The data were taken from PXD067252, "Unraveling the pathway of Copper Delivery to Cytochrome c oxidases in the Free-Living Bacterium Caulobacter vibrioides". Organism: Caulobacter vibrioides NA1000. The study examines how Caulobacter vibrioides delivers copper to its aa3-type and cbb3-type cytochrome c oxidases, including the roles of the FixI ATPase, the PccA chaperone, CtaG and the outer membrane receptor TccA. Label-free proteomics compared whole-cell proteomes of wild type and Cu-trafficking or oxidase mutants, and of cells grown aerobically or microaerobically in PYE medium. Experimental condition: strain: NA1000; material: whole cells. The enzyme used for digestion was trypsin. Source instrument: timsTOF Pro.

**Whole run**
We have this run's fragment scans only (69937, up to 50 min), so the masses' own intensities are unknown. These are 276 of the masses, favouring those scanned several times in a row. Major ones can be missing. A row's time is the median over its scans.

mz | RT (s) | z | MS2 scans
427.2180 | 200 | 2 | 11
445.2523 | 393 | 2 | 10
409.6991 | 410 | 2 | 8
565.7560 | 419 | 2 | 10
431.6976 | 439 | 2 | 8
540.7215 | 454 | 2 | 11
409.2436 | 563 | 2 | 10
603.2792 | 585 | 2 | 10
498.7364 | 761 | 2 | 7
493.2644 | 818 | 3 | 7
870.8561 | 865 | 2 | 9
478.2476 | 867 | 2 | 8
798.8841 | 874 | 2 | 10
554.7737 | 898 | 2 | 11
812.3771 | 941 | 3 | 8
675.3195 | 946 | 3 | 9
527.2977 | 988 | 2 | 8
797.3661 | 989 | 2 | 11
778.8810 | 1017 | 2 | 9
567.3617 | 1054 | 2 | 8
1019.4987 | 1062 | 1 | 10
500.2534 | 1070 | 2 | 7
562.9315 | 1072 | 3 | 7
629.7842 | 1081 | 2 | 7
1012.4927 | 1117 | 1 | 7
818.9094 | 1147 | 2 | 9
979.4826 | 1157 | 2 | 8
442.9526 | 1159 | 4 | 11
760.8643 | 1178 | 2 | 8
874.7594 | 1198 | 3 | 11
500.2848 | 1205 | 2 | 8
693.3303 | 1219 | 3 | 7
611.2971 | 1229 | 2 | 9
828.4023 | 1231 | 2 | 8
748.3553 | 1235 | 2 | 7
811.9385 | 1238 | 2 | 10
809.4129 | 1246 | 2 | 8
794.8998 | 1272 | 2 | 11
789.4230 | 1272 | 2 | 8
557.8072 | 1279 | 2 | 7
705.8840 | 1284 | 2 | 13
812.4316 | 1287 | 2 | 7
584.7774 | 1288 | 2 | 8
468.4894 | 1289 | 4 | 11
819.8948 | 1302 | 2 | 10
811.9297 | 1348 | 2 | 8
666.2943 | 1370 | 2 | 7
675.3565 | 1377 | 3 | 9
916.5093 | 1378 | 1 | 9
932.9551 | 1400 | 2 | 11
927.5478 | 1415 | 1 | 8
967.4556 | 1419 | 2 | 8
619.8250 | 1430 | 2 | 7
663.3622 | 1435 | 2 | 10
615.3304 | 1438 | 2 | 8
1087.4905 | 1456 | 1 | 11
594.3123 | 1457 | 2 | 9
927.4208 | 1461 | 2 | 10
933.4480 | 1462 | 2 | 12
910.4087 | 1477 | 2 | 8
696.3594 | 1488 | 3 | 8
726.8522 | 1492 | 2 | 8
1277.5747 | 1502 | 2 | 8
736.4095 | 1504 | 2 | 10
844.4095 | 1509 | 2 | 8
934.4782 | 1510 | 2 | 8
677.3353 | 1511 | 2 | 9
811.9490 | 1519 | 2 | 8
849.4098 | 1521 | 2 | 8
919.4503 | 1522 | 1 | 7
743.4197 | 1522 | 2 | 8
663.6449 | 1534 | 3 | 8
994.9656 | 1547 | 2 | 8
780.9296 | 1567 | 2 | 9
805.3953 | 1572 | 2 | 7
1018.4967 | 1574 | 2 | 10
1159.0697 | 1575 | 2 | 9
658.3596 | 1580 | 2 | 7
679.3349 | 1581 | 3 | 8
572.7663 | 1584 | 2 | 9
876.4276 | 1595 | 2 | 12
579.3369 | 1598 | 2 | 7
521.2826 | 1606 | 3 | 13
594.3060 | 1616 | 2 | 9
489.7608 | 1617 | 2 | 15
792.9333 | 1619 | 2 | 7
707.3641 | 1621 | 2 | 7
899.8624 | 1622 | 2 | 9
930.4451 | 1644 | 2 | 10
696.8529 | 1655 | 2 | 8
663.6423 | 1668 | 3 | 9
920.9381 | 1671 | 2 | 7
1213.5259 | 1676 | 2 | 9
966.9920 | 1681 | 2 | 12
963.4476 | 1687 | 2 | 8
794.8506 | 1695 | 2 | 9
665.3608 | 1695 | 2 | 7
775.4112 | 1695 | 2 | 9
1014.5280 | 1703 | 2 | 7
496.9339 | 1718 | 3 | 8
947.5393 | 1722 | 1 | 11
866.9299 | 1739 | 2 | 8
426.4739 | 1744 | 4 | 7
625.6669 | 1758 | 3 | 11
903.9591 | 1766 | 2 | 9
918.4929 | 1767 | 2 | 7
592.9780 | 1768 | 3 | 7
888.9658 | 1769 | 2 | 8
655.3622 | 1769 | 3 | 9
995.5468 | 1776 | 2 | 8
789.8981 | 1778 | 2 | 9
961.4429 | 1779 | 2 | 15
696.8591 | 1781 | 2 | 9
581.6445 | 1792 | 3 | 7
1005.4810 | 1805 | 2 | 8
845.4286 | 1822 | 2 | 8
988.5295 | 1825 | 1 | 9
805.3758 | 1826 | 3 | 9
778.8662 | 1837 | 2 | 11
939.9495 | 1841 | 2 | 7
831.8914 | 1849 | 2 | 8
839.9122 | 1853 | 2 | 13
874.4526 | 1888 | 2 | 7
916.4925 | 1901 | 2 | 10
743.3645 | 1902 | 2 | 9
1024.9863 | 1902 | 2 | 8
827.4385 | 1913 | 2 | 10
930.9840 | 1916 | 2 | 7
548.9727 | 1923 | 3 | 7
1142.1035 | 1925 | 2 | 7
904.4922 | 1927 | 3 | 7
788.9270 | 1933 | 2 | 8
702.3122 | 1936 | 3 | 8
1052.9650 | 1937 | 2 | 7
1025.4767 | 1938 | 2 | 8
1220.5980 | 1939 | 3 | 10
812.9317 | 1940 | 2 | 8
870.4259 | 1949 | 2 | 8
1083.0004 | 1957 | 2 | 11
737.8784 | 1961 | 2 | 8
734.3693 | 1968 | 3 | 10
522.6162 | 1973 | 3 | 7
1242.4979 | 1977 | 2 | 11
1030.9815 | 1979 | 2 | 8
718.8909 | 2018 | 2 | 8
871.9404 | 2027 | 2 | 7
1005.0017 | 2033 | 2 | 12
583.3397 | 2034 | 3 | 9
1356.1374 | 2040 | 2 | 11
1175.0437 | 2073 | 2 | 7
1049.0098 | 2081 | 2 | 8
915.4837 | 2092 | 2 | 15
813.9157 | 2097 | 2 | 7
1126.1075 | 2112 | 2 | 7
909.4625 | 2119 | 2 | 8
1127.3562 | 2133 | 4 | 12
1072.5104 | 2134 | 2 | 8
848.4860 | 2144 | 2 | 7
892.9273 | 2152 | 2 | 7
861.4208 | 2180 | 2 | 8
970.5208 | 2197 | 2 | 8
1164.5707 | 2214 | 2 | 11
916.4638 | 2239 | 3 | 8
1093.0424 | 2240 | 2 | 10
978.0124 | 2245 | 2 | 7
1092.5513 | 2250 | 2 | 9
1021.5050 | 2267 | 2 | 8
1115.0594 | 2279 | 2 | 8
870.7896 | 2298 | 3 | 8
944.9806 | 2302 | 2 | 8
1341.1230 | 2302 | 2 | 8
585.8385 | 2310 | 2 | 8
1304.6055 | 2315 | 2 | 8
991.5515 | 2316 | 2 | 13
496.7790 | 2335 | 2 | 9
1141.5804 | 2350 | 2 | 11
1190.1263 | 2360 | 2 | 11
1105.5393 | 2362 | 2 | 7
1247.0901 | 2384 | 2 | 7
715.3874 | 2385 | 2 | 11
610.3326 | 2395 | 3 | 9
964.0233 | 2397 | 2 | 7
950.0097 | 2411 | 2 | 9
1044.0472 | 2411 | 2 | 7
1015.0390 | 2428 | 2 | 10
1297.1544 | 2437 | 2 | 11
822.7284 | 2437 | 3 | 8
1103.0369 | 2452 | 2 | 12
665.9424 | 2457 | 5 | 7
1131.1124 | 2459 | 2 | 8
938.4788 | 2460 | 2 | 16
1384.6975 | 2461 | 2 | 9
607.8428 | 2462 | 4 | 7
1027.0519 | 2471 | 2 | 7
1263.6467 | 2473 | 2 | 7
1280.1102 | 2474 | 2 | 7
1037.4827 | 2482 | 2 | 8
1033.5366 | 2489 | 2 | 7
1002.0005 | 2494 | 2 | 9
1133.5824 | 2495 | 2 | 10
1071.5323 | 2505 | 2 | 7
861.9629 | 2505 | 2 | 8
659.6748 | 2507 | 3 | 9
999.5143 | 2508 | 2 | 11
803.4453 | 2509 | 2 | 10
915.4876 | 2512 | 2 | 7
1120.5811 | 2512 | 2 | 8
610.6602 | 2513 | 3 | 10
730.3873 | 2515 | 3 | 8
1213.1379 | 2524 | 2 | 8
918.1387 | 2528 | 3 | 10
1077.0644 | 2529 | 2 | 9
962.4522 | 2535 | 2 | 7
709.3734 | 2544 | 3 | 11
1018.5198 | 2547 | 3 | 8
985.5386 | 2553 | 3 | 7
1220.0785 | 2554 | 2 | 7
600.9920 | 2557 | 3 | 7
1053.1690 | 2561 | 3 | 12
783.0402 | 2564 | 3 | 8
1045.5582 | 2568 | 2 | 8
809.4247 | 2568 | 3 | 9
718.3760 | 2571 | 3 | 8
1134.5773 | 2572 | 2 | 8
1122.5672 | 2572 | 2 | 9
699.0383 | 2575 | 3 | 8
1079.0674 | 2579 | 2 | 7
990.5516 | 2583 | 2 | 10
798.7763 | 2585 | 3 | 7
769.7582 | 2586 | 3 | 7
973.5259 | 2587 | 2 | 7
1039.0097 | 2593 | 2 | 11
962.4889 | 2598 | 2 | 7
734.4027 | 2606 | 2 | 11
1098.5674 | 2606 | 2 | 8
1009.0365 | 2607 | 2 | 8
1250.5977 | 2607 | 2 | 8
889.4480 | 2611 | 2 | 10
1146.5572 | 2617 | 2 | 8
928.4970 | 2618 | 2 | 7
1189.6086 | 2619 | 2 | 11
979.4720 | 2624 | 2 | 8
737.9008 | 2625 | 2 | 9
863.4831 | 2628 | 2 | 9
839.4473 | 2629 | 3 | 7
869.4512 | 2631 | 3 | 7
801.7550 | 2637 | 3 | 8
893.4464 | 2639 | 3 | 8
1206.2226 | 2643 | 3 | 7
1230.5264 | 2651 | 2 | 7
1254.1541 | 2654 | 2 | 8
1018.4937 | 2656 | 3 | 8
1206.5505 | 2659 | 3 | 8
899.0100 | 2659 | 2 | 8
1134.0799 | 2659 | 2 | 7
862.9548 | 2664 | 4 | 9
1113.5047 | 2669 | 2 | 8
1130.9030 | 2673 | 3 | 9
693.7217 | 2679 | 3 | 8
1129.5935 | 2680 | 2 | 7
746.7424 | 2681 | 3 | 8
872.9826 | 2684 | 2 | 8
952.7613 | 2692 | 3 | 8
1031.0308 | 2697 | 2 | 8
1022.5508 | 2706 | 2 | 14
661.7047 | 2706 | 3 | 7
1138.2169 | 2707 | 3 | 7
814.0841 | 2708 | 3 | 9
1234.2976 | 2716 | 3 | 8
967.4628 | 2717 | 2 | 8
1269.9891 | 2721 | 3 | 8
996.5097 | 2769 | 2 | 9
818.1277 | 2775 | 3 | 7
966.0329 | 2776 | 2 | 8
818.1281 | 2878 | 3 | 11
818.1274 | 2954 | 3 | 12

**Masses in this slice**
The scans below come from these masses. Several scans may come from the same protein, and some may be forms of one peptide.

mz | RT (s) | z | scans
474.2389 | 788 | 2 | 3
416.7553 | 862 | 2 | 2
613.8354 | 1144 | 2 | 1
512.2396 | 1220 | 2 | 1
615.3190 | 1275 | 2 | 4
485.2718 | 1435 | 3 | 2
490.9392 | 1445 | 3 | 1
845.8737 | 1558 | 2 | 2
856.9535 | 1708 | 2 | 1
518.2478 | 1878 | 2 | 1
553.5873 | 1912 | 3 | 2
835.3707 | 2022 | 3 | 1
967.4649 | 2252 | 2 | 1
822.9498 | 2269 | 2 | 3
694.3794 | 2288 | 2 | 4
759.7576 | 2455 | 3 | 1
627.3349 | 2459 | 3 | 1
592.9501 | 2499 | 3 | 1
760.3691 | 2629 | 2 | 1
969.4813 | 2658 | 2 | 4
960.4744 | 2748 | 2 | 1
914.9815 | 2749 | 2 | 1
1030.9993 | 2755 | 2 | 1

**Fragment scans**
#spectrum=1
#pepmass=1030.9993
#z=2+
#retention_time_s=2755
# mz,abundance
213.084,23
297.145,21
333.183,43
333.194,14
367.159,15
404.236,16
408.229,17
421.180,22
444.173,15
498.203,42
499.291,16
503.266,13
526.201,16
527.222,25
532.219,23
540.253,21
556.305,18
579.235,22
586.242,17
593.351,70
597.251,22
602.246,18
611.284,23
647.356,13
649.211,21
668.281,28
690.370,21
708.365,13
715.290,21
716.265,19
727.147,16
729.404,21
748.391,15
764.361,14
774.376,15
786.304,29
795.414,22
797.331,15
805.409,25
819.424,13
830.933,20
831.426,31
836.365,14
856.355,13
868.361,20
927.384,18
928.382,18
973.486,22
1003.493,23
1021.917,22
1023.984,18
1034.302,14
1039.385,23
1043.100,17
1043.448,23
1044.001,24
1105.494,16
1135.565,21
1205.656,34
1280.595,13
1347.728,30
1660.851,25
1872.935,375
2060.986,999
Labelled peaks:
| m/z | ion |
|---|---|
| 333.183 | y3 |
| 498.203 | b5 |
| 593.351 | y5 |
| 597.251 | PDPSEA internal |
| 708.365 | y6 |
| 830.933 | y16++ |
| 856.355 | b9 |
| 927.384 | b10 |
| 928.382 | b10 isotope |
| 1205.656 | y11 |
| 1347.728 | y13 |
| 1660.851 | y16 |
| 1872.935 | y18 |
| 2060.986 | parent |
Possible sequences:
1. GMPDPSEAAAEALLDFLSAR (prob. 0.90)
From: Lipid-A-disaccharide synthase (lpxB, A0A0H3C7X4)

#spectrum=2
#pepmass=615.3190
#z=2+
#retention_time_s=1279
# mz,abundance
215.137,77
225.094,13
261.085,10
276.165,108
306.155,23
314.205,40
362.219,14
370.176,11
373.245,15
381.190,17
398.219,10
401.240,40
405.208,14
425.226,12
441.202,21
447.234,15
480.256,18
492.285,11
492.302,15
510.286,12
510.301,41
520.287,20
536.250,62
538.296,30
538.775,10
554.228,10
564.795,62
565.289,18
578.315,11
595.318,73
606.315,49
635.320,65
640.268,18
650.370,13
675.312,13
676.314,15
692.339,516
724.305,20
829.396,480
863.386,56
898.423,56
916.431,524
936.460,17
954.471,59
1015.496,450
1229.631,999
Labelled peaks:
| m/z | ion |
|---|---|
| 215.137 | b2 |
| 276.165 | y2 |
| 314.205 | b3 |
| 373.245 | a4 |
| 381.190 | VSHG internal |
| 401.240 | b4 |
| 405.208 | y3 |
| 510.301 | a5 |
| 520.287 | b5-H2O |
| 536.250 | y4 |
| 538.296 | b5 |
| 564.795 | y10++ |
| 595.318 | b6 |
| 606.315 | parent-H2O++ |
| 635.320 | y5 |
| 675.312 | y6-NH3 |
| 692.339 | y6 |
| 829.396 | y7 |
| 898.423 | y8-H2O |
| 916.431 | y8 |
| 936.460 | b9-H2O |
| 954.471 | b9 |
| 1015.496 | y9 |
| 1229.631 | parent |
Possible sequences:
1. TLVSHGVMETR (prob. 0.99)
From: MarR-family transcriptional regulator (CCNA_00939, A0A0H3C601)

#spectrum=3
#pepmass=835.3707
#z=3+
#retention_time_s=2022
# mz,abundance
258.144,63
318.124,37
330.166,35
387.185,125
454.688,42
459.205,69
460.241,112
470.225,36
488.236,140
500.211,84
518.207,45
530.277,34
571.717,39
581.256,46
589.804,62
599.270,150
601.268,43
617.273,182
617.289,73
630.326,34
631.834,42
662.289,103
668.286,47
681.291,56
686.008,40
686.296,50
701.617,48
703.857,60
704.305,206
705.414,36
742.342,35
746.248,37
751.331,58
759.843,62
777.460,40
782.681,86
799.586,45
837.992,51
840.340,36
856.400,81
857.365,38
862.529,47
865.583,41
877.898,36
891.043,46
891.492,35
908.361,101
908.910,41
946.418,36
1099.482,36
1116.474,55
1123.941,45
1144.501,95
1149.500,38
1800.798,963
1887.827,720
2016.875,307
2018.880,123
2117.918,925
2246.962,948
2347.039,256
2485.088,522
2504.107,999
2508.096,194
Labelled peaks:
| m/z | ion |
|---|---|
| 258.144 | b3 |
| 330.166 | VET internal |
| 387.185 | b4 |
| 454.688 | y7++ |
| 459.205 | y3-NH3 |
| 460.241 | a5 |
| 470.225 | b5-H2O |
| 488.236 | b5 |
| 599.270 | b6-H2O |
| 617.273 | b6 |
| 662.289 | y5 |
| 681.291 | y11++ |
| 686.296 | b7-H2O |
| 704.305 | b7 |
| 742.342 | b14++ |
| 782.681 | y20+++ |
| 856.400 | b16++ |
| 908.361 | y7 |
| 1099.482 | b20-NH3++ |
| 1149.500 | y9 |
| 1800.798 | y15 |
| 1887.827 | y16 |
| 2016.875 | y17 |
| 2117.918 | y18 |
| 2246.962 | y19 |
| 2504.107 | parent |
Possible sequences:
1. SAVETESPGERPDQLDMGEWDR (prob. 0.99)
From: Transglutaminase-like enzyme (CCNA_01672, A0A0H3C8M8)

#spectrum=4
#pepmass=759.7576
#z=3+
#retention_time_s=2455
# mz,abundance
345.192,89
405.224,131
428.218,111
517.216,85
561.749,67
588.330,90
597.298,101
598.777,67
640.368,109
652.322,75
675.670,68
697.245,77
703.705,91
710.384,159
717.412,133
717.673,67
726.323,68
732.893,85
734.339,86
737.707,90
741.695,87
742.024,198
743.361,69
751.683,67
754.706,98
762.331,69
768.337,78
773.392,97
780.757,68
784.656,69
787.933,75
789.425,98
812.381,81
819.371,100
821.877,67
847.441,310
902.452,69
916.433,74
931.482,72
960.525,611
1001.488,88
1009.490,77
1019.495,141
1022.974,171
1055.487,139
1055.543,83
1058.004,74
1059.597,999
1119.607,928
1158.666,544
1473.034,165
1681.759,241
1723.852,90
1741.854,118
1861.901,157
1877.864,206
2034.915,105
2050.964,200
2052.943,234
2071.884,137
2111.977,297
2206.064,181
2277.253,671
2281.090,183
Labelled peaks:
| m/z | ion |
|---|---|
| 597.298 | b5 |
| 710.384 | b6 |
| 717.412 | y7 |
| 847.441 | b7 |
| 960.525 | b8 |
| 1059.597 | b9 |
| 1119.607 | y11 |
| 1158.666 | b10 |
| 2277.253 | parent |
Possible sequences:
1. VERPDLHIVVPAAYTVAEAVK (prob. 0.90)
From: Lipid-A-disaccharide synthase (lpxB, A0A0H3C7X4)

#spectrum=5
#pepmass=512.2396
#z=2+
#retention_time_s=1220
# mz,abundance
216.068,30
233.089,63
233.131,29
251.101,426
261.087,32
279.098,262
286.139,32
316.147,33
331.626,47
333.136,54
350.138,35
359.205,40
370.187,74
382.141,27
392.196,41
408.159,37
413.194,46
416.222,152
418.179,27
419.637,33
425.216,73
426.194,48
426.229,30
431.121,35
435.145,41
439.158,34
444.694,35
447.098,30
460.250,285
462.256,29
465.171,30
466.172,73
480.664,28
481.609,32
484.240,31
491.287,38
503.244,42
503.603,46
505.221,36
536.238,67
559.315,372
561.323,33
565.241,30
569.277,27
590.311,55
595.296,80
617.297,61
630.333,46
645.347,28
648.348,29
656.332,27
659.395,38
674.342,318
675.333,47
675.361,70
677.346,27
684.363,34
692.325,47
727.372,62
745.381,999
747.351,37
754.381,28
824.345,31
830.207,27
Labelled peaks:
| m/z | ion |
|---|---|
| 251.101 | a2 |
| 261.087 | b2-H2O |
| 279.098 | b2 |
| 286.139 | ADV internal |
| 316.147 | DVT internal |
| 350.138 | b3 |
| 359.205 | y3 |
| 460.250 | y4 |
| 503.244 | parent-H2O++ |
| 559.315 | y5 |
| 656.332 | y6-H2O |
| 674.342 | y6 |
| 727.372 | y7-H2O |
| 745.381 | y7 |
Possible sequences:
1. DYADVTPSR (prob. 0.99)
From: Transglutaminase-like enzyme (CCNA_01672, A0A0H3C8M8)

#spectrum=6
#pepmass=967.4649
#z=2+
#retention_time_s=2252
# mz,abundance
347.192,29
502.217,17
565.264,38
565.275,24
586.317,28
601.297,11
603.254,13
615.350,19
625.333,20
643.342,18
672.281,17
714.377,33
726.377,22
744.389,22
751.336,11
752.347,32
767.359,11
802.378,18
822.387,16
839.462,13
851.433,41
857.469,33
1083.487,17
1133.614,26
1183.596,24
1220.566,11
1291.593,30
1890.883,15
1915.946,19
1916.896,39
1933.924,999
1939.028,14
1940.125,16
Labelled peaks:
| m/z | ion |
|---|---|
| 347.192 | y3 |
| 565.264 | y5 |
| 615.350 | a8 |
| 625.333 | b8-H2O |
| 643.342 | b8 |
| 714.377 | b9 |
| 751.336 | y6 |
| 822.387 | y7 |
| 851.433 | b10 |
| 1083.487 | y9 |
| 1183.596 | b13 |
| 1220.566 | y10 |
| 1291.593 | y11 |
| 1933.924 | parent |
Possible sequences:
1. GGVGASTLAHNFAWSMAEK (prob. 0.65)
2. GGVGASTLAHNFAWAM[Oxidation]AEK (prob. 0.20)
From: Pilus assembly ATPase CpaE (cpaE, A0A0H3CAK9), if the peptide is right

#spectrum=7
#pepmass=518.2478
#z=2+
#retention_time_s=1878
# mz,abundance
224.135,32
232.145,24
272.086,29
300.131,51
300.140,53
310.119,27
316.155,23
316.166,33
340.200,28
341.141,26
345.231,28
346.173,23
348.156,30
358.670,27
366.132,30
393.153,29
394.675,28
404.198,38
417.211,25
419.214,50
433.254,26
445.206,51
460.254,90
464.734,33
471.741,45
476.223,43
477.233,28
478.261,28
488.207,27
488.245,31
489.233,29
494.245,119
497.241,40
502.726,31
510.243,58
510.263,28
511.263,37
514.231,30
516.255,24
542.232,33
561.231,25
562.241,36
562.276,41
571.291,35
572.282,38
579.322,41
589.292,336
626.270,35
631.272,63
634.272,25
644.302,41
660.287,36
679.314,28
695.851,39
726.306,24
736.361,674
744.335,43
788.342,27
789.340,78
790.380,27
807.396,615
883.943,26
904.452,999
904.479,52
Labelled peaks:
| m/z | ion |
|---|---|
| 300.140 | b3 |
| 316.166 | PAF internal |
| 345.231 | y3 |
| 348.156 | AFE internal |
| 404.198 | y7++ |
| 445.206 | PAFE internal |
| 460.254 | y4 |
| 571.291 | y5-H2O |
| 589.292 | y5 |
| 631.272 | PAFEDA internal |
| 736.361 | y6 |
| 790.380 | y7-NH3 |
| 807.396 | y7 |
| 904.452 | y8 |
Possible sequences:
1. MPAFEDAVR (prob. 0.99)
From: Lipid-A-disaccharide synthase (lpxB, A0A0H3C7X4)

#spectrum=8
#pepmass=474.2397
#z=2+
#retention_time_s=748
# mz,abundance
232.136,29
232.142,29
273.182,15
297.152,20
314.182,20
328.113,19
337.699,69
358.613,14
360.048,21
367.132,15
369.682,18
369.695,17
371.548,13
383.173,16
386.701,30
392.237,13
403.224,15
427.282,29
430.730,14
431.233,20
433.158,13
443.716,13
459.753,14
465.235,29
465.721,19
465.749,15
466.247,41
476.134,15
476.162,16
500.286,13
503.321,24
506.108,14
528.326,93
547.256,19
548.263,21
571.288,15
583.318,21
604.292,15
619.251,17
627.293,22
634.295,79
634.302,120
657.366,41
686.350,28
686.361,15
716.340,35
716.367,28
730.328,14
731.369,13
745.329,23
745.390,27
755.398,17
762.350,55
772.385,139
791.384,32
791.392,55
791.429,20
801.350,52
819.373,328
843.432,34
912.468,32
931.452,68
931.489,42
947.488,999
Labelled peaks:
| m/z | ion |
|---|---|
| 232.142 | y2 |
| 297.152 | b3-NH3 |
| 314.182 | b3 |
| 465.235 | parent-H2O++ |
| 465.721 | parent-NH3++ |
| 547.256 | y4 |
| 634.295 | y5 |
| 716.340 | b6 |
| 745.329 | y6-NH3 |
| 762.350 | y6 |
| 801.350 | y7-H2O |
| 819.373 | y7 |
Possible sequences:
1. KGQSWEGR (prob. 0.99)
From: Polyferredoxin protein fixG (fixG, A0A0H3C861)

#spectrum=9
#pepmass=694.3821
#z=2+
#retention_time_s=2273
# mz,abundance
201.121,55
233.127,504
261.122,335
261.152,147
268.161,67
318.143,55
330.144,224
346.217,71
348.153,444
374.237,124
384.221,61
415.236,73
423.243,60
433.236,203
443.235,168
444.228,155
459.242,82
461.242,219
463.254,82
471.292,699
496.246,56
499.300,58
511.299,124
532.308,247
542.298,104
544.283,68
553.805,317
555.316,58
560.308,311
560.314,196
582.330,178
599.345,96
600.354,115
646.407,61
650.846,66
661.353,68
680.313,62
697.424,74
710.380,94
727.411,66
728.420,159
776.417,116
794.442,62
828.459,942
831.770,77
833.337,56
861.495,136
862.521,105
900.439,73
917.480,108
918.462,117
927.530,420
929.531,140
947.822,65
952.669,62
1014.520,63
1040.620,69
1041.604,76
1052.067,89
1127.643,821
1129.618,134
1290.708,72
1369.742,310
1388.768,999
Labelled peaks:
| m/z | ion |
|---|---|
| 233.127 | a2 |
| 261.122 | b2 |
| 261.152 | y3 |
| 330.144 | b3-H2O |
| 348.153 | b3 |
| 374.237 | y4 |
| 443.235 | b4-H2O |
| 461.242 | b4 |
| 463.254 | YSLV internal |
| 471.292 | y5 |
| 542.298 | b5-H2O |
| 555.316 | y11-H2O++ |
| 560.308 | b5 |
| 582.330 | y6-NH3 |
| 599.345 | y6 |
| 661.353 | b6 |
| 710.380 | y7-NH3 |
| 727.411 | y7 |
| 828.459 | y8 |
| 900.439 | b8-NH3 |
| 917.480 | b8 |
| 927.530 | y9 |
| 1014.520 | b9 |
| 1040.620 | y10 |
| 1127.643 | y11 |
| 1290.708 | y12 |
Possible sequences:
1. PYSLVTQQPLGGK (prob. 0.99)
From: DNA-directed RNA polymerase subunit beta (rpoB, B8GZW7)

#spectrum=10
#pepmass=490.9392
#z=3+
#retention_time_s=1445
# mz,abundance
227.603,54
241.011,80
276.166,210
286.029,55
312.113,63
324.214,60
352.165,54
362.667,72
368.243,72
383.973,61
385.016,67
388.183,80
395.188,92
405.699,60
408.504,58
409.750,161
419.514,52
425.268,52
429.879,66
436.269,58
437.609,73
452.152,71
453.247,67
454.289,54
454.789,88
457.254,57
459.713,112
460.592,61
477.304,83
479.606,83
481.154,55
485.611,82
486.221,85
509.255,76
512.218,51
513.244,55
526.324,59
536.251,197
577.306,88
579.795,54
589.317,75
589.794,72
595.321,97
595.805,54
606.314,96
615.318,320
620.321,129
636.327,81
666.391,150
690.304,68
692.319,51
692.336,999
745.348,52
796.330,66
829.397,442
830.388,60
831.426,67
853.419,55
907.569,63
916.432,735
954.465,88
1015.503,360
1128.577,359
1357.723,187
Against scan 2, this peptide measures about 241.17 Da heavier. Recurring here: that scan's y2, y4, y6, y7, y8 and y9.
Labelled peaks:
| m/z | ion |
|---|---|
| 276.166 | y2 |
| 388.183 | y3-NH3 |
| 409.750 | b8-H2O++ |
| 453.247 | y12+++ |
| 536.251 | y4 |
| 589.317 | b11-H2O++ |
| 606.314 | y11-H2O++ |
| 615.318 | y11++ |
| 692.336 | y6 |
| 829.397 | y7 |
| 916.432 | y8 |
| 1015.503 | y9 |
| 1128.577 | y10 |
| 1357.723 | y12 |
Possible sequences:
1. LKTLVSHGVMETR (prob. 0.99)
From: MarR-family transcriptional regulator (CCNA_00939, A0A0H3C601)

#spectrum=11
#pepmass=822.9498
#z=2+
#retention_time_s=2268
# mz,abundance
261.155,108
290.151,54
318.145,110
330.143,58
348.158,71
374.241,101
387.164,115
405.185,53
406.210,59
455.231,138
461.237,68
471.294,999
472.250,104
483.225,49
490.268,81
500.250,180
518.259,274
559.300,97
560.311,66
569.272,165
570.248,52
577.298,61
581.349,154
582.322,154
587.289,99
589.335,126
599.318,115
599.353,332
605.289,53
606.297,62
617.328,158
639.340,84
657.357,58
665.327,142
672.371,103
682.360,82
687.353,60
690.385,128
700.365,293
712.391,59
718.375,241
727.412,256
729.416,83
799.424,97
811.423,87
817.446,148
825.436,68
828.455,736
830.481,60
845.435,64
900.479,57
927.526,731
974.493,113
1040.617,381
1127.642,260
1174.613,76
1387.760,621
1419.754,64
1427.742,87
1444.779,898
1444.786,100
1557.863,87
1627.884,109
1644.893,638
Compared with scan 9, the neutral mass is about 257.14 Da heavier. Shared peaks include scan 9's y4, y5, y6, y7, y8, y9, y10 and y11. Shifted by that mass: that scan's b2 to 518.259 (b5 here), b3 to 605.289 (b6 here), b4 to 718.375 (b7 here), b5 to 817.446 (b8 here), b8 to 1174.613 (b11 here).
Labelled peaks:
| m/z | ion |
|---|---|
| 261.155 | y3 |
| 318.145 | GPY internal |
| 330.143 | PYS-H2O internal |
| 348.158 | PYS internal |
| 374.241 | y4 |
| 461.237 | PYSL internal |
| 471.294 | y5 |
| 490.268 | a5 |
| 500.250 | b5-H2O |
| 518.259 | b5 |
| 560.311 | PYSLV internal |
| 577.298 | a6 |
| 582.322 | y6-NH3 |
| 587.289 | b6-H2O |
| 599.353 | y6 |
| 605.289 | b6 |
| 690.385 | a7 |
| 700.365 | b7-H2O |
| 718.375 | b7 |
| 727.412 | y7 |
| 799.424 | b8-H2O |
| 811.423 | y8-NH3 |
| 817.446 | b8 |
| 828.455 | y8 |
| 900.479 | b9-H2O |
| 927.526 | y9 |
| 1040.617 | y10 |
| 1127.642 | y11 |
| 1174.613 | b11 |
| 1387.760 | y13 |
| 1427.742 | y14-NH3 |
| 1444.779 | y14 |
| 1557.863 | y15 |
| 1644.893 | parent |
Possible sequences:
1. SIGPYSLVTQQPLGGK (prob. 0.99)
From: DNA-directed RNA polymerase subunit beta (rpoB, B8GZW7)

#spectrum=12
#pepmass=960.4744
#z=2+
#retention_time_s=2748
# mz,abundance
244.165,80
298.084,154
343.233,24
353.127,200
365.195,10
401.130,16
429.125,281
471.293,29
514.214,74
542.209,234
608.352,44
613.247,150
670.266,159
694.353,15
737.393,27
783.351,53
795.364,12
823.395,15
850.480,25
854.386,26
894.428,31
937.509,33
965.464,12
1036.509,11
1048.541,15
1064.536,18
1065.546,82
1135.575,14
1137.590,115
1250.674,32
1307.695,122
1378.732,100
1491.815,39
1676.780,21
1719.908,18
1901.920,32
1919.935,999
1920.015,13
Labelled peaks: nothing assigned
Possible sequences: not identified

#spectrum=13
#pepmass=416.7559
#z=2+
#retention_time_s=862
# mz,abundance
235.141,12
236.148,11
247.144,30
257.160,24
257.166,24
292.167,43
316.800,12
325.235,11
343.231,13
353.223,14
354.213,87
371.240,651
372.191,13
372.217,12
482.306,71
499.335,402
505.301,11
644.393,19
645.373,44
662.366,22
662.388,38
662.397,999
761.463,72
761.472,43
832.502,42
Labelled peaks:
| m/z | ion |
|---|---|
| 257.160 | y2-NH3 |
| 292.167 | YK internal |
| 354.213 | y3-NH3 |
| 371.240 | y3 |
| 482.306 | y4-NH3 |
| 499.335 | y4 |
| 645.373 | y5-NH3 |
| 662.397 | y5 |
| 761.463 | y6 |
| 832.502 | parent |
Possible sequences:
1. AVYKPVR (prob. 0.99)
From: Polyferredoxin protein fixG (fixG, A0A0H3C861)

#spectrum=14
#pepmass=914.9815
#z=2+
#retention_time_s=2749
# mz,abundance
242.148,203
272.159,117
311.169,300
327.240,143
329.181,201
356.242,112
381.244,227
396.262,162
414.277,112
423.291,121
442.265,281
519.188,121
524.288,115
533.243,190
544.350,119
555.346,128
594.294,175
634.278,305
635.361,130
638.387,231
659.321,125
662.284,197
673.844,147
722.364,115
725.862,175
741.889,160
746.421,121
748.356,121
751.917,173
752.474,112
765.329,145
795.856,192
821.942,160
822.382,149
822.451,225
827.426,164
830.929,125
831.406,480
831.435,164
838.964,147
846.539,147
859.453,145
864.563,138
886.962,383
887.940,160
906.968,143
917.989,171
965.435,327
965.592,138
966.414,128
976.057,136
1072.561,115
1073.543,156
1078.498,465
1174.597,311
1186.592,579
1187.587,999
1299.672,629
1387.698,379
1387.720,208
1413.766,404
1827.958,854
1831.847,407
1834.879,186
Labelled peaks:
| m/z | ion |
|---|---|
| 242.148 | b3 |
| 442.265 | b5 |
| 533.243 | y4 |
| 638.387 | b7 |
| 662.284 | y5 |
| 846.539 | b9-H2O |
| 864.563 | b9 |
| 965.592 | b10 |
| 1078.498 | y9 |
| 1387.698 | y12 |
Possible sequences:
1. GLALSPVLLTMAEWGDR (prob. 0.90)
2. GLASLPVLLTMAEWGDR (prob. 0.10)
From: MarR-family transcriptional regulator (CCNA_00939, A0A0H3C601)

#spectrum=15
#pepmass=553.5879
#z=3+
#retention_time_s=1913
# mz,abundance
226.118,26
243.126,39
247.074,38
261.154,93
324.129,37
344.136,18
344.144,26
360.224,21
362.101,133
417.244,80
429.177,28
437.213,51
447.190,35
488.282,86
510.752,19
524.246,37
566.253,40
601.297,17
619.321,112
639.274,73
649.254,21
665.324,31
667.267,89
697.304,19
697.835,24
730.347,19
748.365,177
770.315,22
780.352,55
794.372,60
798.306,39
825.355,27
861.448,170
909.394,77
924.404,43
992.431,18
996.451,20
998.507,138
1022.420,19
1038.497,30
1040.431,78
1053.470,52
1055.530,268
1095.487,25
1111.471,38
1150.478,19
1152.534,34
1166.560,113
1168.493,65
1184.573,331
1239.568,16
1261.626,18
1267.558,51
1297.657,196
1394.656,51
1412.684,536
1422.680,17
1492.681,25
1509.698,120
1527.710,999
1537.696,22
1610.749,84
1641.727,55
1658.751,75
Labelled peaks:
| m/z | ion |
|---|---|
| 247.074 | b2 |
| 261.154 | y2 |
| 324.129 | EGH internal |
| 344.144 | DDI internal |
| 360.224 | y3 |
| 362.101 | b3 |
| 417.244 | y4 |
| 437.213 | IEGH internal |
| 447.190 | b8-H2O++ |
| 488.282 | y5 |
| 619.321 | y6 |
| 697.835 | y13-H2O++ |
| 730.347 | y7-H2O |
| 748.365 | y7 |
| 770.315 | a7 |
| 798.306 | b7 |
| 861.448 | y8 |
| 998.507 | y9 |
| 1022.420 | b9-H2O |
| 1038.497 | y10-NH3 |
| 1040.431 | b9 |
| 1055.530 | y10 |
| 1166.560 | y11-H2O |
| 1184.573 | y11 |
| 1297.657 | y12 |
| 1412.684 | y13 |
| 1509.698 | y14-H2O |
| 1527.710 | y14 |
| 1658.751 | parent |
Possible sequences:
1. MDDIEGHLEMAGVNK (prob. 0.99)
From: DNA-directed RNA polymerase subunit beta (rpoB, B8GZW7)

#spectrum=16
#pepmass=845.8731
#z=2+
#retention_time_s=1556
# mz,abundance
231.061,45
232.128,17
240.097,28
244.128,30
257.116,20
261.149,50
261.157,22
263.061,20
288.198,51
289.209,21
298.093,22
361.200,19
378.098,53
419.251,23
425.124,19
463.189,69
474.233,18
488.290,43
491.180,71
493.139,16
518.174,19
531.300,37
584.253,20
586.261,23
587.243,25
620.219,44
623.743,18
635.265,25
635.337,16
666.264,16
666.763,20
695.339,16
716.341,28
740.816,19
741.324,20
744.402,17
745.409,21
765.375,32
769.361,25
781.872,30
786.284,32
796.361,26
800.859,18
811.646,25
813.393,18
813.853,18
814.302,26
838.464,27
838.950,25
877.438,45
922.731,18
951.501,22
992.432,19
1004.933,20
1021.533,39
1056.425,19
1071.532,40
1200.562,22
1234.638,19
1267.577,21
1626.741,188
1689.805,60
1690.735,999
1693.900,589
Labelled peaks:
| m/z | ion |
|---|---|
| 244.128 | y2-NH3 |
| 261.157 | y2 |
| 378.098 | b3 |
| 488.290 | y5 |
| 491.180 | b4 |
| 620.219 | b5 |
| 666.264 | b12++ |
| 666.763 | b12++ isotope |
| 814.302 | b7 |
| 877.438 | y8 |
| 992.432 | b9-CH4SO |
| 1056.425 | b9 |
| 1071.532 | y10 |
| 1200.562 | y11 |
| 1690.735 | parent |
Possible sequences:
1. M[Oxidation]DDIEGHLEM[Oxidation]AGVNK (prob. 0.90)
From: DNA-directed RNA polymerase subunit beta (rpoB, B8GZW7)

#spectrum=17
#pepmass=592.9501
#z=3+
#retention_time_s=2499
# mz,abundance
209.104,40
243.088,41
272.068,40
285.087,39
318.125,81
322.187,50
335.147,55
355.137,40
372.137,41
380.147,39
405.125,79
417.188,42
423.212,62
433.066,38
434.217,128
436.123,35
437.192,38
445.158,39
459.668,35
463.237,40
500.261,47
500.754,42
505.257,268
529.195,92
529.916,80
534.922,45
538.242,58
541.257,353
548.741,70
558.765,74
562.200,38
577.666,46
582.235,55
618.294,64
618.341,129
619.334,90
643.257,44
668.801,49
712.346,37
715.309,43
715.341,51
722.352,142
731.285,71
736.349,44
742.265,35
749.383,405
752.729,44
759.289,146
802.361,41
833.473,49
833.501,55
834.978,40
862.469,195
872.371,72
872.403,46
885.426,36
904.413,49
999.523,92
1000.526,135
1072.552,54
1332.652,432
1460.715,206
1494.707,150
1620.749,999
Labelled peaks:
| m/z | ion |
|---|---|
| 209.104 | AH internal |
| 318.125 | y2-NH3 |
| 322.187 | AHI internal |
| 335.147 | y2 |
| 417.188 | y3-NH3 |
| 434.217 | y3 |
| 500.261 | y8++ |
| 505.257 | y4 |
| 618.341 | y5 |
| 722.352 | y12-NH3++ |
| 749.383 | y6 |
| 802.361 | y13-NH3++ |
| 862.469 | y7 |
| 999.523 | y8 |
| 1332.652 | y11 |
| 1460.715 | y12 |
| 1620.749 | y13 |
Possible sequences:
1. GVC[Carbamidomethyl]QDFAHIMLAVC[Carbamidomethyl]R (prob. 0.99)
From: Transglutaminase-like enzyme (CCNA_01672, A0A0H3C8M8)

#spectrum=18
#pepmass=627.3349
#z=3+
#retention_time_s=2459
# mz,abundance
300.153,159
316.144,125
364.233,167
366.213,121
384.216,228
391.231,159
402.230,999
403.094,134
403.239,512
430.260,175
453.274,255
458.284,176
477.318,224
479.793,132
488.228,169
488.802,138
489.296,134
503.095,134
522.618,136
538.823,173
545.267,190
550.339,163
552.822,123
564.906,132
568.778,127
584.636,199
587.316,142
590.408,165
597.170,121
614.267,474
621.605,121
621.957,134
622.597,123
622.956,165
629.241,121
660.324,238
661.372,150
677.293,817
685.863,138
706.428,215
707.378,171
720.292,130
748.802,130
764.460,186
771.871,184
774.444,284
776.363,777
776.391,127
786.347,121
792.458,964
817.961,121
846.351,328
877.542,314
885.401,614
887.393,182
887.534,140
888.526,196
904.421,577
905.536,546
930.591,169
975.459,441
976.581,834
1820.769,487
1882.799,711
Labelled peaks:
| m/z | ion |
|---|---|
| 364.233 | b3 |
| 402.230 | y4 |
| 453.274 | b8++ |
| 477.318 | b4 |
| 479.793 | b9-H2O++ |
| 488.228 | y9++ |
| 488.802 | b9++ |
| 552.822 | b10++ |
| 590.408 | b5 |
| 677.293 | y6 |
| 764.460 | a7 |
| 774.444 | b7-H2O |
| 776.363 | y7 |
| 792.458 | b7 |
| 887.393 | y8-NH3 |
| 887.534 | b8-H2O |
| 904.421 | y8 |
| 905.536 | b8 |
| 975.459 | y9 |
| 976.581 | b9 |
Possible sequences:
1. LLHLLDSLAQVC[Carbamidomethyl]DPGTK (prob. 0.99)
From: Pilus assembly ATPase CpaE (cpaE, A0A0H3CAK9)

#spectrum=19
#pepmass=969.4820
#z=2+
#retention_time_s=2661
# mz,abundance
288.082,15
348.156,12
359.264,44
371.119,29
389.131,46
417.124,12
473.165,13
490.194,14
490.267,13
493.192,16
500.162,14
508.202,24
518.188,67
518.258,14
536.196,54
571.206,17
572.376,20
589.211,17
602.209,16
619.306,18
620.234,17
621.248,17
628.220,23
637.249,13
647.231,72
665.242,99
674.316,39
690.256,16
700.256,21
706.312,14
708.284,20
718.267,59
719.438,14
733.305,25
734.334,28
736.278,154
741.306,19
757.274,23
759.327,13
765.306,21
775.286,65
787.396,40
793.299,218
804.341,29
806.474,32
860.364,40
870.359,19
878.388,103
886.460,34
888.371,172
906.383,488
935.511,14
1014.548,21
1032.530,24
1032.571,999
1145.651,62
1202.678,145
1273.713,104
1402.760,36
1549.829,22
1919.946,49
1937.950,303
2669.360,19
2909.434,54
Labelled peaks:
| m/z | ion |
|---|---|
| 288.082 | b3 |
| 348.156 | FEA internal |
| 359.264 | y3 |
| 371.119 | b4-H2O |
| 389.131 | b4 |
| 493.192 | DTFE internal |
| 508.202 | a5 |
| 518.188 | b5-H2O |
| 536.196 | b5 |
| 572.376 | y5 |
| 637.249 | a6 |
| 647.231 | b6-H2O |
| 665.242 | b6 |
| 674.316 | PESFNV internal |
| 708.284 | a7 |
| 718.267 | b7-H2O |
| 719.438 | y6 |
| 736.278 | b7 |
| 765.306 | a8 |
| 775.286 | b8-H2O |
| 793.299 | b8 |
| 806.474 | y7 |
| 878.388 | a9 |
| 888.371 | b9-H2O |
| 906.383 | b9 |
| 935.511 | y8 |
| 1014.548 | y9-H2O |
| 1032.571 | y9 |
| 1145.651 | y10 |
| 1202.678 | y11 |
| 1273.713 | y12 |
| 1402.760 | y13 |
| 1549.829 | y14 |
| 1937.950 | parent |
Possible sequences:
1. GDDTFEAGIPESFNVLVK (prob. 0.99)
From: DNA-directed RNA polymerase subunit beta (rpoB, B8GZW7)

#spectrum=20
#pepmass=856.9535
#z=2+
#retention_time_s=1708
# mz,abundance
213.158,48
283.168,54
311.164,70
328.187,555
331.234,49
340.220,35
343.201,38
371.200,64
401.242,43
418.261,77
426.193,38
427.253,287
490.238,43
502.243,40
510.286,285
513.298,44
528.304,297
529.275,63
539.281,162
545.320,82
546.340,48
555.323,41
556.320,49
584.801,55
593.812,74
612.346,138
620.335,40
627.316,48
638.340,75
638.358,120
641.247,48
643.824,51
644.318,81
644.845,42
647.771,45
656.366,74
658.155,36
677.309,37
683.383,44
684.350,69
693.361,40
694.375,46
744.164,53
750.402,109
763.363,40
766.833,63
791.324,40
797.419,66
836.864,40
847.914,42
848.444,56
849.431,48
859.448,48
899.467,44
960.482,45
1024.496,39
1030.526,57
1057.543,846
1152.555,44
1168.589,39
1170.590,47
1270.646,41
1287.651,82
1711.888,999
Labelled peaks:
| m/z | ion |
|---|---|
| 213.158 | VL internal |
| 328.187 | b3 |
| 401.242 | y4-NH3 |
| 418.261 | y4 |
| 427.253 | b4 |
| 510.286 | b5-H2O |
| 528.304 | b5 |
| 529.275 | y10++ |
| 555.323 | y5 |
| 584.801 | y11-NH3++ |
| 612.346 | y6 |
| 638.358 | b6-H2O |
| 643.824 | y12++ |
| 656.366 | b6 |
| 683.383 | y7 |
| 684.350 | y13-H2O++ |
| 693.361 | y13++ |
| 797.419 | y8 |
| 848.444 | parent-NH3++ |
| 899.467 | b8-NH3 |
| 960.482 | y9 |
| 1030.526 | b9 |
| 1057.543 | y10 |
| 1168.589 | y11-NH3 |
Possible sequences:
1. DVLVTQPYNAGHGTIK (prob. 0.99)
From: TonB-dependent receptor (CCNA_00827, A0A0H3C7W6)

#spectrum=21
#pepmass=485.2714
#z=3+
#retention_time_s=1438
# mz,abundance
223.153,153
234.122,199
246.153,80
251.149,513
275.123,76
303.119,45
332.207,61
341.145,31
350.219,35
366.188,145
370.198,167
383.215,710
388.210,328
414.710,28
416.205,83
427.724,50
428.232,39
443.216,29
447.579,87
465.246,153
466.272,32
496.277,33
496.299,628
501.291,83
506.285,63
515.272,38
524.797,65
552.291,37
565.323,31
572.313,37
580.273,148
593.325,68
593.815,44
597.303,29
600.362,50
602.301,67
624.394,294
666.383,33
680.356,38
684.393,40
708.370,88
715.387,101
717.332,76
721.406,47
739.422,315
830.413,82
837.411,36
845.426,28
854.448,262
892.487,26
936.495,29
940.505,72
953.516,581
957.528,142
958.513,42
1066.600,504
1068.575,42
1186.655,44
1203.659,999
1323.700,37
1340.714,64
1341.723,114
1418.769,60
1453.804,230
Labelled peaks:
| m/z | ion |
|---|---|
| 223.153 | a2 |
| 246.153 | y2 |
| 251.149 | b2 |
| 275.123 | HH internal |
| 350.219 | HLV internal |
| 366.188 | y3-NH3 |
| 370.198 | b3-H2O |
| 383.215 | y3 |
| 388.210 | b3 |
| 427.724 | y7++ |
| 443.216 | LVDD internal |
| 447.579 | y11+++ |
| 465.246 | HLVD internal |
| 496.299 | y4 |
| 501.291 | b4 |
| 524.797 | y9-H2O++ |
| 593.325 | y10-H2O++ |
| 593.815 | y10-NH3++ |
| 600.362 | b5 |
| 624.394 | y5 |
| 715.387 | b6 |
| 721.406 | y6-H2O |
| 739.422 | y6 |
| 830.413 | b7 |
| 854.448 | y7 |
| 936.495 | y8-NH3 |
| 940.505 | b8-H2O |
| 953.516 | y8 |
| 958.513 | b8 |
| 1066.600 | y9 |
| 1203.659 | y10 |
| 1323.700 | y11-NH3 |
| 1340.714 | y11 |
| 1453.804 | parent |
Possible sequences:
1. LHHLVDDKIHAR (prob. 0.99)
From: DNA-directed RNA polymerase subunit beta (rpoB, B8GZW7)

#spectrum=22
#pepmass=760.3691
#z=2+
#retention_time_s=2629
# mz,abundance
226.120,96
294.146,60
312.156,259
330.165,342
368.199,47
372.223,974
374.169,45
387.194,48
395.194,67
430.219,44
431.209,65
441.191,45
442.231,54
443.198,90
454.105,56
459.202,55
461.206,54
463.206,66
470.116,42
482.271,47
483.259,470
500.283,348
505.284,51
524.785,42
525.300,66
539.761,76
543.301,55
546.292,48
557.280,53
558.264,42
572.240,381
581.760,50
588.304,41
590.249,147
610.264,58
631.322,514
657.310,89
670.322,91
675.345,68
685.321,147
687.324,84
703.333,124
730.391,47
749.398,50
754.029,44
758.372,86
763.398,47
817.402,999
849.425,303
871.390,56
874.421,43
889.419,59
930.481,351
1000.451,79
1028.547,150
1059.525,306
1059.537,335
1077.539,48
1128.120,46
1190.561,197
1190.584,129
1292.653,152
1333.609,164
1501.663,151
Labelled peaks:
| m/z | ion |
|---|---|
| 226.120 | QP internal |
| 312.156 | b3-H2O |
| 330.165 | b3 |
| 372.223 | y3 |
| 431.209 | LWM internal |
| 443.198 | b4-H2O |
| 461.206 | b4 |
| 482.271 | y4-H2O |
| 483.259 | y4-NH3 |
| 500.283 | y4 |
| 572.240 | b5-H2O |
| 590.249 | b5 |
| 631.322 | y5 |
| 685.321 | b6-H2O |
| 703.333 | b6 |
| 817.402 | y6 |
| 889.419 | b7 |
| 930.481 | y7 |
| 1059.525 | y8 |
| 1190.561 | y9 |
Possible sequences:
1. ESLMELWMQPQK (prob. 0.99)
From: Transglutaminase-like enzyme (CCNA_01672, A0A0H3C8M8)

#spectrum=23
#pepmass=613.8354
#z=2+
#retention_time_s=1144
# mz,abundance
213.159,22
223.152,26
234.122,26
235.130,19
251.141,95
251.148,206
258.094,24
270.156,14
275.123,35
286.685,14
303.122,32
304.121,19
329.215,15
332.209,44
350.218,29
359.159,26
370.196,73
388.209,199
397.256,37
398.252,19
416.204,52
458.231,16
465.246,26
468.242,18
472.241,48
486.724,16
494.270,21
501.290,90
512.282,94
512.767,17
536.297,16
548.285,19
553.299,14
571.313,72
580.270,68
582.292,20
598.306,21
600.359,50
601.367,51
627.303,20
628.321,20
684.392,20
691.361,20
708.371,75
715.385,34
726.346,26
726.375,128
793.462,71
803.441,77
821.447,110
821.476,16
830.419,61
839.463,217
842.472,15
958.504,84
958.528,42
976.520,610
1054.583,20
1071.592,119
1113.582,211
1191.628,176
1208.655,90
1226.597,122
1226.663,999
Against scan 21, the neutral mass is about 227.14 Da lighter. Recurring here: scan 21's b2, b3, b4, b5, b6, b7 and b8. Shifted by that mass: scan 21's y5 to 397.256 (y3 here), y6 to 512.282 (y4 here), y7 to 627.303 (y5 here), y8 to 726.375 (y6 here), y9 to 839.463 (y7 here).
Labelled peaks:
| m/z | ion |
|---|---|
| 213.159 | LV internal |
| 223.152 | a2 |
| 251.148 | b2 |
| 275.123 | HH internal |
| 350.218 | HLV internal |
| 370.196 | b3-H2O |
| 388.209 | b3 |
| 397.256 | y3 |
| 465.246 | HLVD internal |
| 472.241 | DDKI internal |
| 494.270 | y4-H2O |
| 501.290 | b4 |
| 512.282 | y4 |
| 536.297 | b9++ |
| 548.285 | y9-H2O++ |
| 600.359 | b5 |
| 627.303 | y5 |
| 708.371 | y6-H2O |
| 715.385 | b6 |
| 726.375 | y6 |
| 821.447 | y7-H2O |
| 830.419 | b7 |
| 839.463 | y7 |
| 958.504 | b8 |
| 976.520 | y8 |
| 1054.583 | b9-NH3 |
| 1071.592 | b9 |
| 1113.582 | y9 |
| 1226.663 | parent |
Possible sequences:
1. LHHLVDDKIH (prob. 0.99)
From: DNA-directed RNA polymerase subunit beta (rpoB, B8GZW7)

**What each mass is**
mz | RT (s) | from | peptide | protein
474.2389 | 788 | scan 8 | KGQSWEGR | fixG
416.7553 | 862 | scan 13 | AVYKPVR | fixG
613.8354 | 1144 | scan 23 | LHHLVDDKIH | rpoB
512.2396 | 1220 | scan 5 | DYADVTPSR | Transglutaminase-like enzyme (A0A0H3C8M8)
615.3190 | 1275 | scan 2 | TLVSHGVMETR | MarR-family transcriptional regulator (A0A0H3C601)
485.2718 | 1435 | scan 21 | LHHLVDDKIHAR | rpoB
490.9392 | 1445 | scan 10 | LKTLVSHGVMETR | MarR-family transcriptional regulator (A0A0H3C601)
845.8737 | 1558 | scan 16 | M[Oxidation]DDIEGHLEM[Oxidation]AGVNK | rpoB
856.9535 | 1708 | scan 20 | DVLVTQPYNAGHGTIK | TonB-dependent receptor (A0A0H3C7W6)
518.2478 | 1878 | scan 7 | MPAFEDAVR | lpxB
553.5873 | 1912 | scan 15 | MDDIEGHLEMAGVNK | rpoB
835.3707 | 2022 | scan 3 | SAVETESPGERPDQLDMGEWDR | Transglutaminase-like enzyme (A0A0H3C8M8)
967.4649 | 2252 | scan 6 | GGVGASTLAHNFAWSMAEK (uncertain) | cpaE, if the peptide is right
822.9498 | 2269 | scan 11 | SIGPYSLVTQQPLGGK | rpoB
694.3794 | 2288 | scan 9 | PYSLVTQQPLGGK | rpoB
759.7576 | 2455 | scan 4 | VERPDLHIVVPAAYTVAEAVK | lpxB
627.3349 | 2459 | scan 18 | LLHLLDSLAQVC[Carbamidomethyl]DPGTK | cpaE
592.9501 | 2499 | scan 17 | GVC[Carbamidomethyl]QDFAHIMLAVC[Carbamidomethyl]R | Transglutaminase-like enzyme (A0A0H3C8M8)
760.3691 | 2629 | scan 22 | ESLMELWMQPQK | Transglutaminase-like enzyme (A0A0H3C8M8)
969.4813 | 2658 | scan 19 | GDDTFEAGIPESFNVLVK | rpoB
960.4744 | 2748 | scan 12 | unassigned | -
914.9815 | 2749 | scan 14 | GLALSPVLLTMAEWGDR | MarR-family transcriptional regulator (A0A0H3C601)
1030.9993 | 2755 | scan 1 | GMPDPSEAAAEALLDFLSAR | lpxB

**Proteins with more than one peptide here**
- Scans 1, 4 and 7: 3 peptides of Lipid-A-disaccharide synthase (lpxB, A0A0H3C7X4). These scans cover residues 214-222, 226-246 and 372-391 of its 398 residues.
- Scans 2, 10 and 14: 3 peptides of MarR-family transcriptional regulator (CCNA_00939, A0A0H3C601). These scans cover residues 58-70 and 87-103 of its 167 residues.
- Scans 3, 5, 17 and 22: 4 peptides of Transglutaminase-like enzyme (CCNA_01672, A0A0H3C8M8). These scans cover residues 19-30, 78-99, 179-193 and 257-265 of its 325 residues.
- Scans 8 and 13: 2 peptides of Polyferredoxin protein fixG (fixG, A0A0H3C861). These scans cover residues 273-280 and 348-354 of its 496 residues.
- Scans 9, 11, 15, 16, 19, 21 and 23: 6 peptides of DNA-directed RNA polymerase subunit beta (rpoB, B8GZW7). These scans cover residues 1206-1220, 1249-1276 and 1325-1342 of its 1356 residues.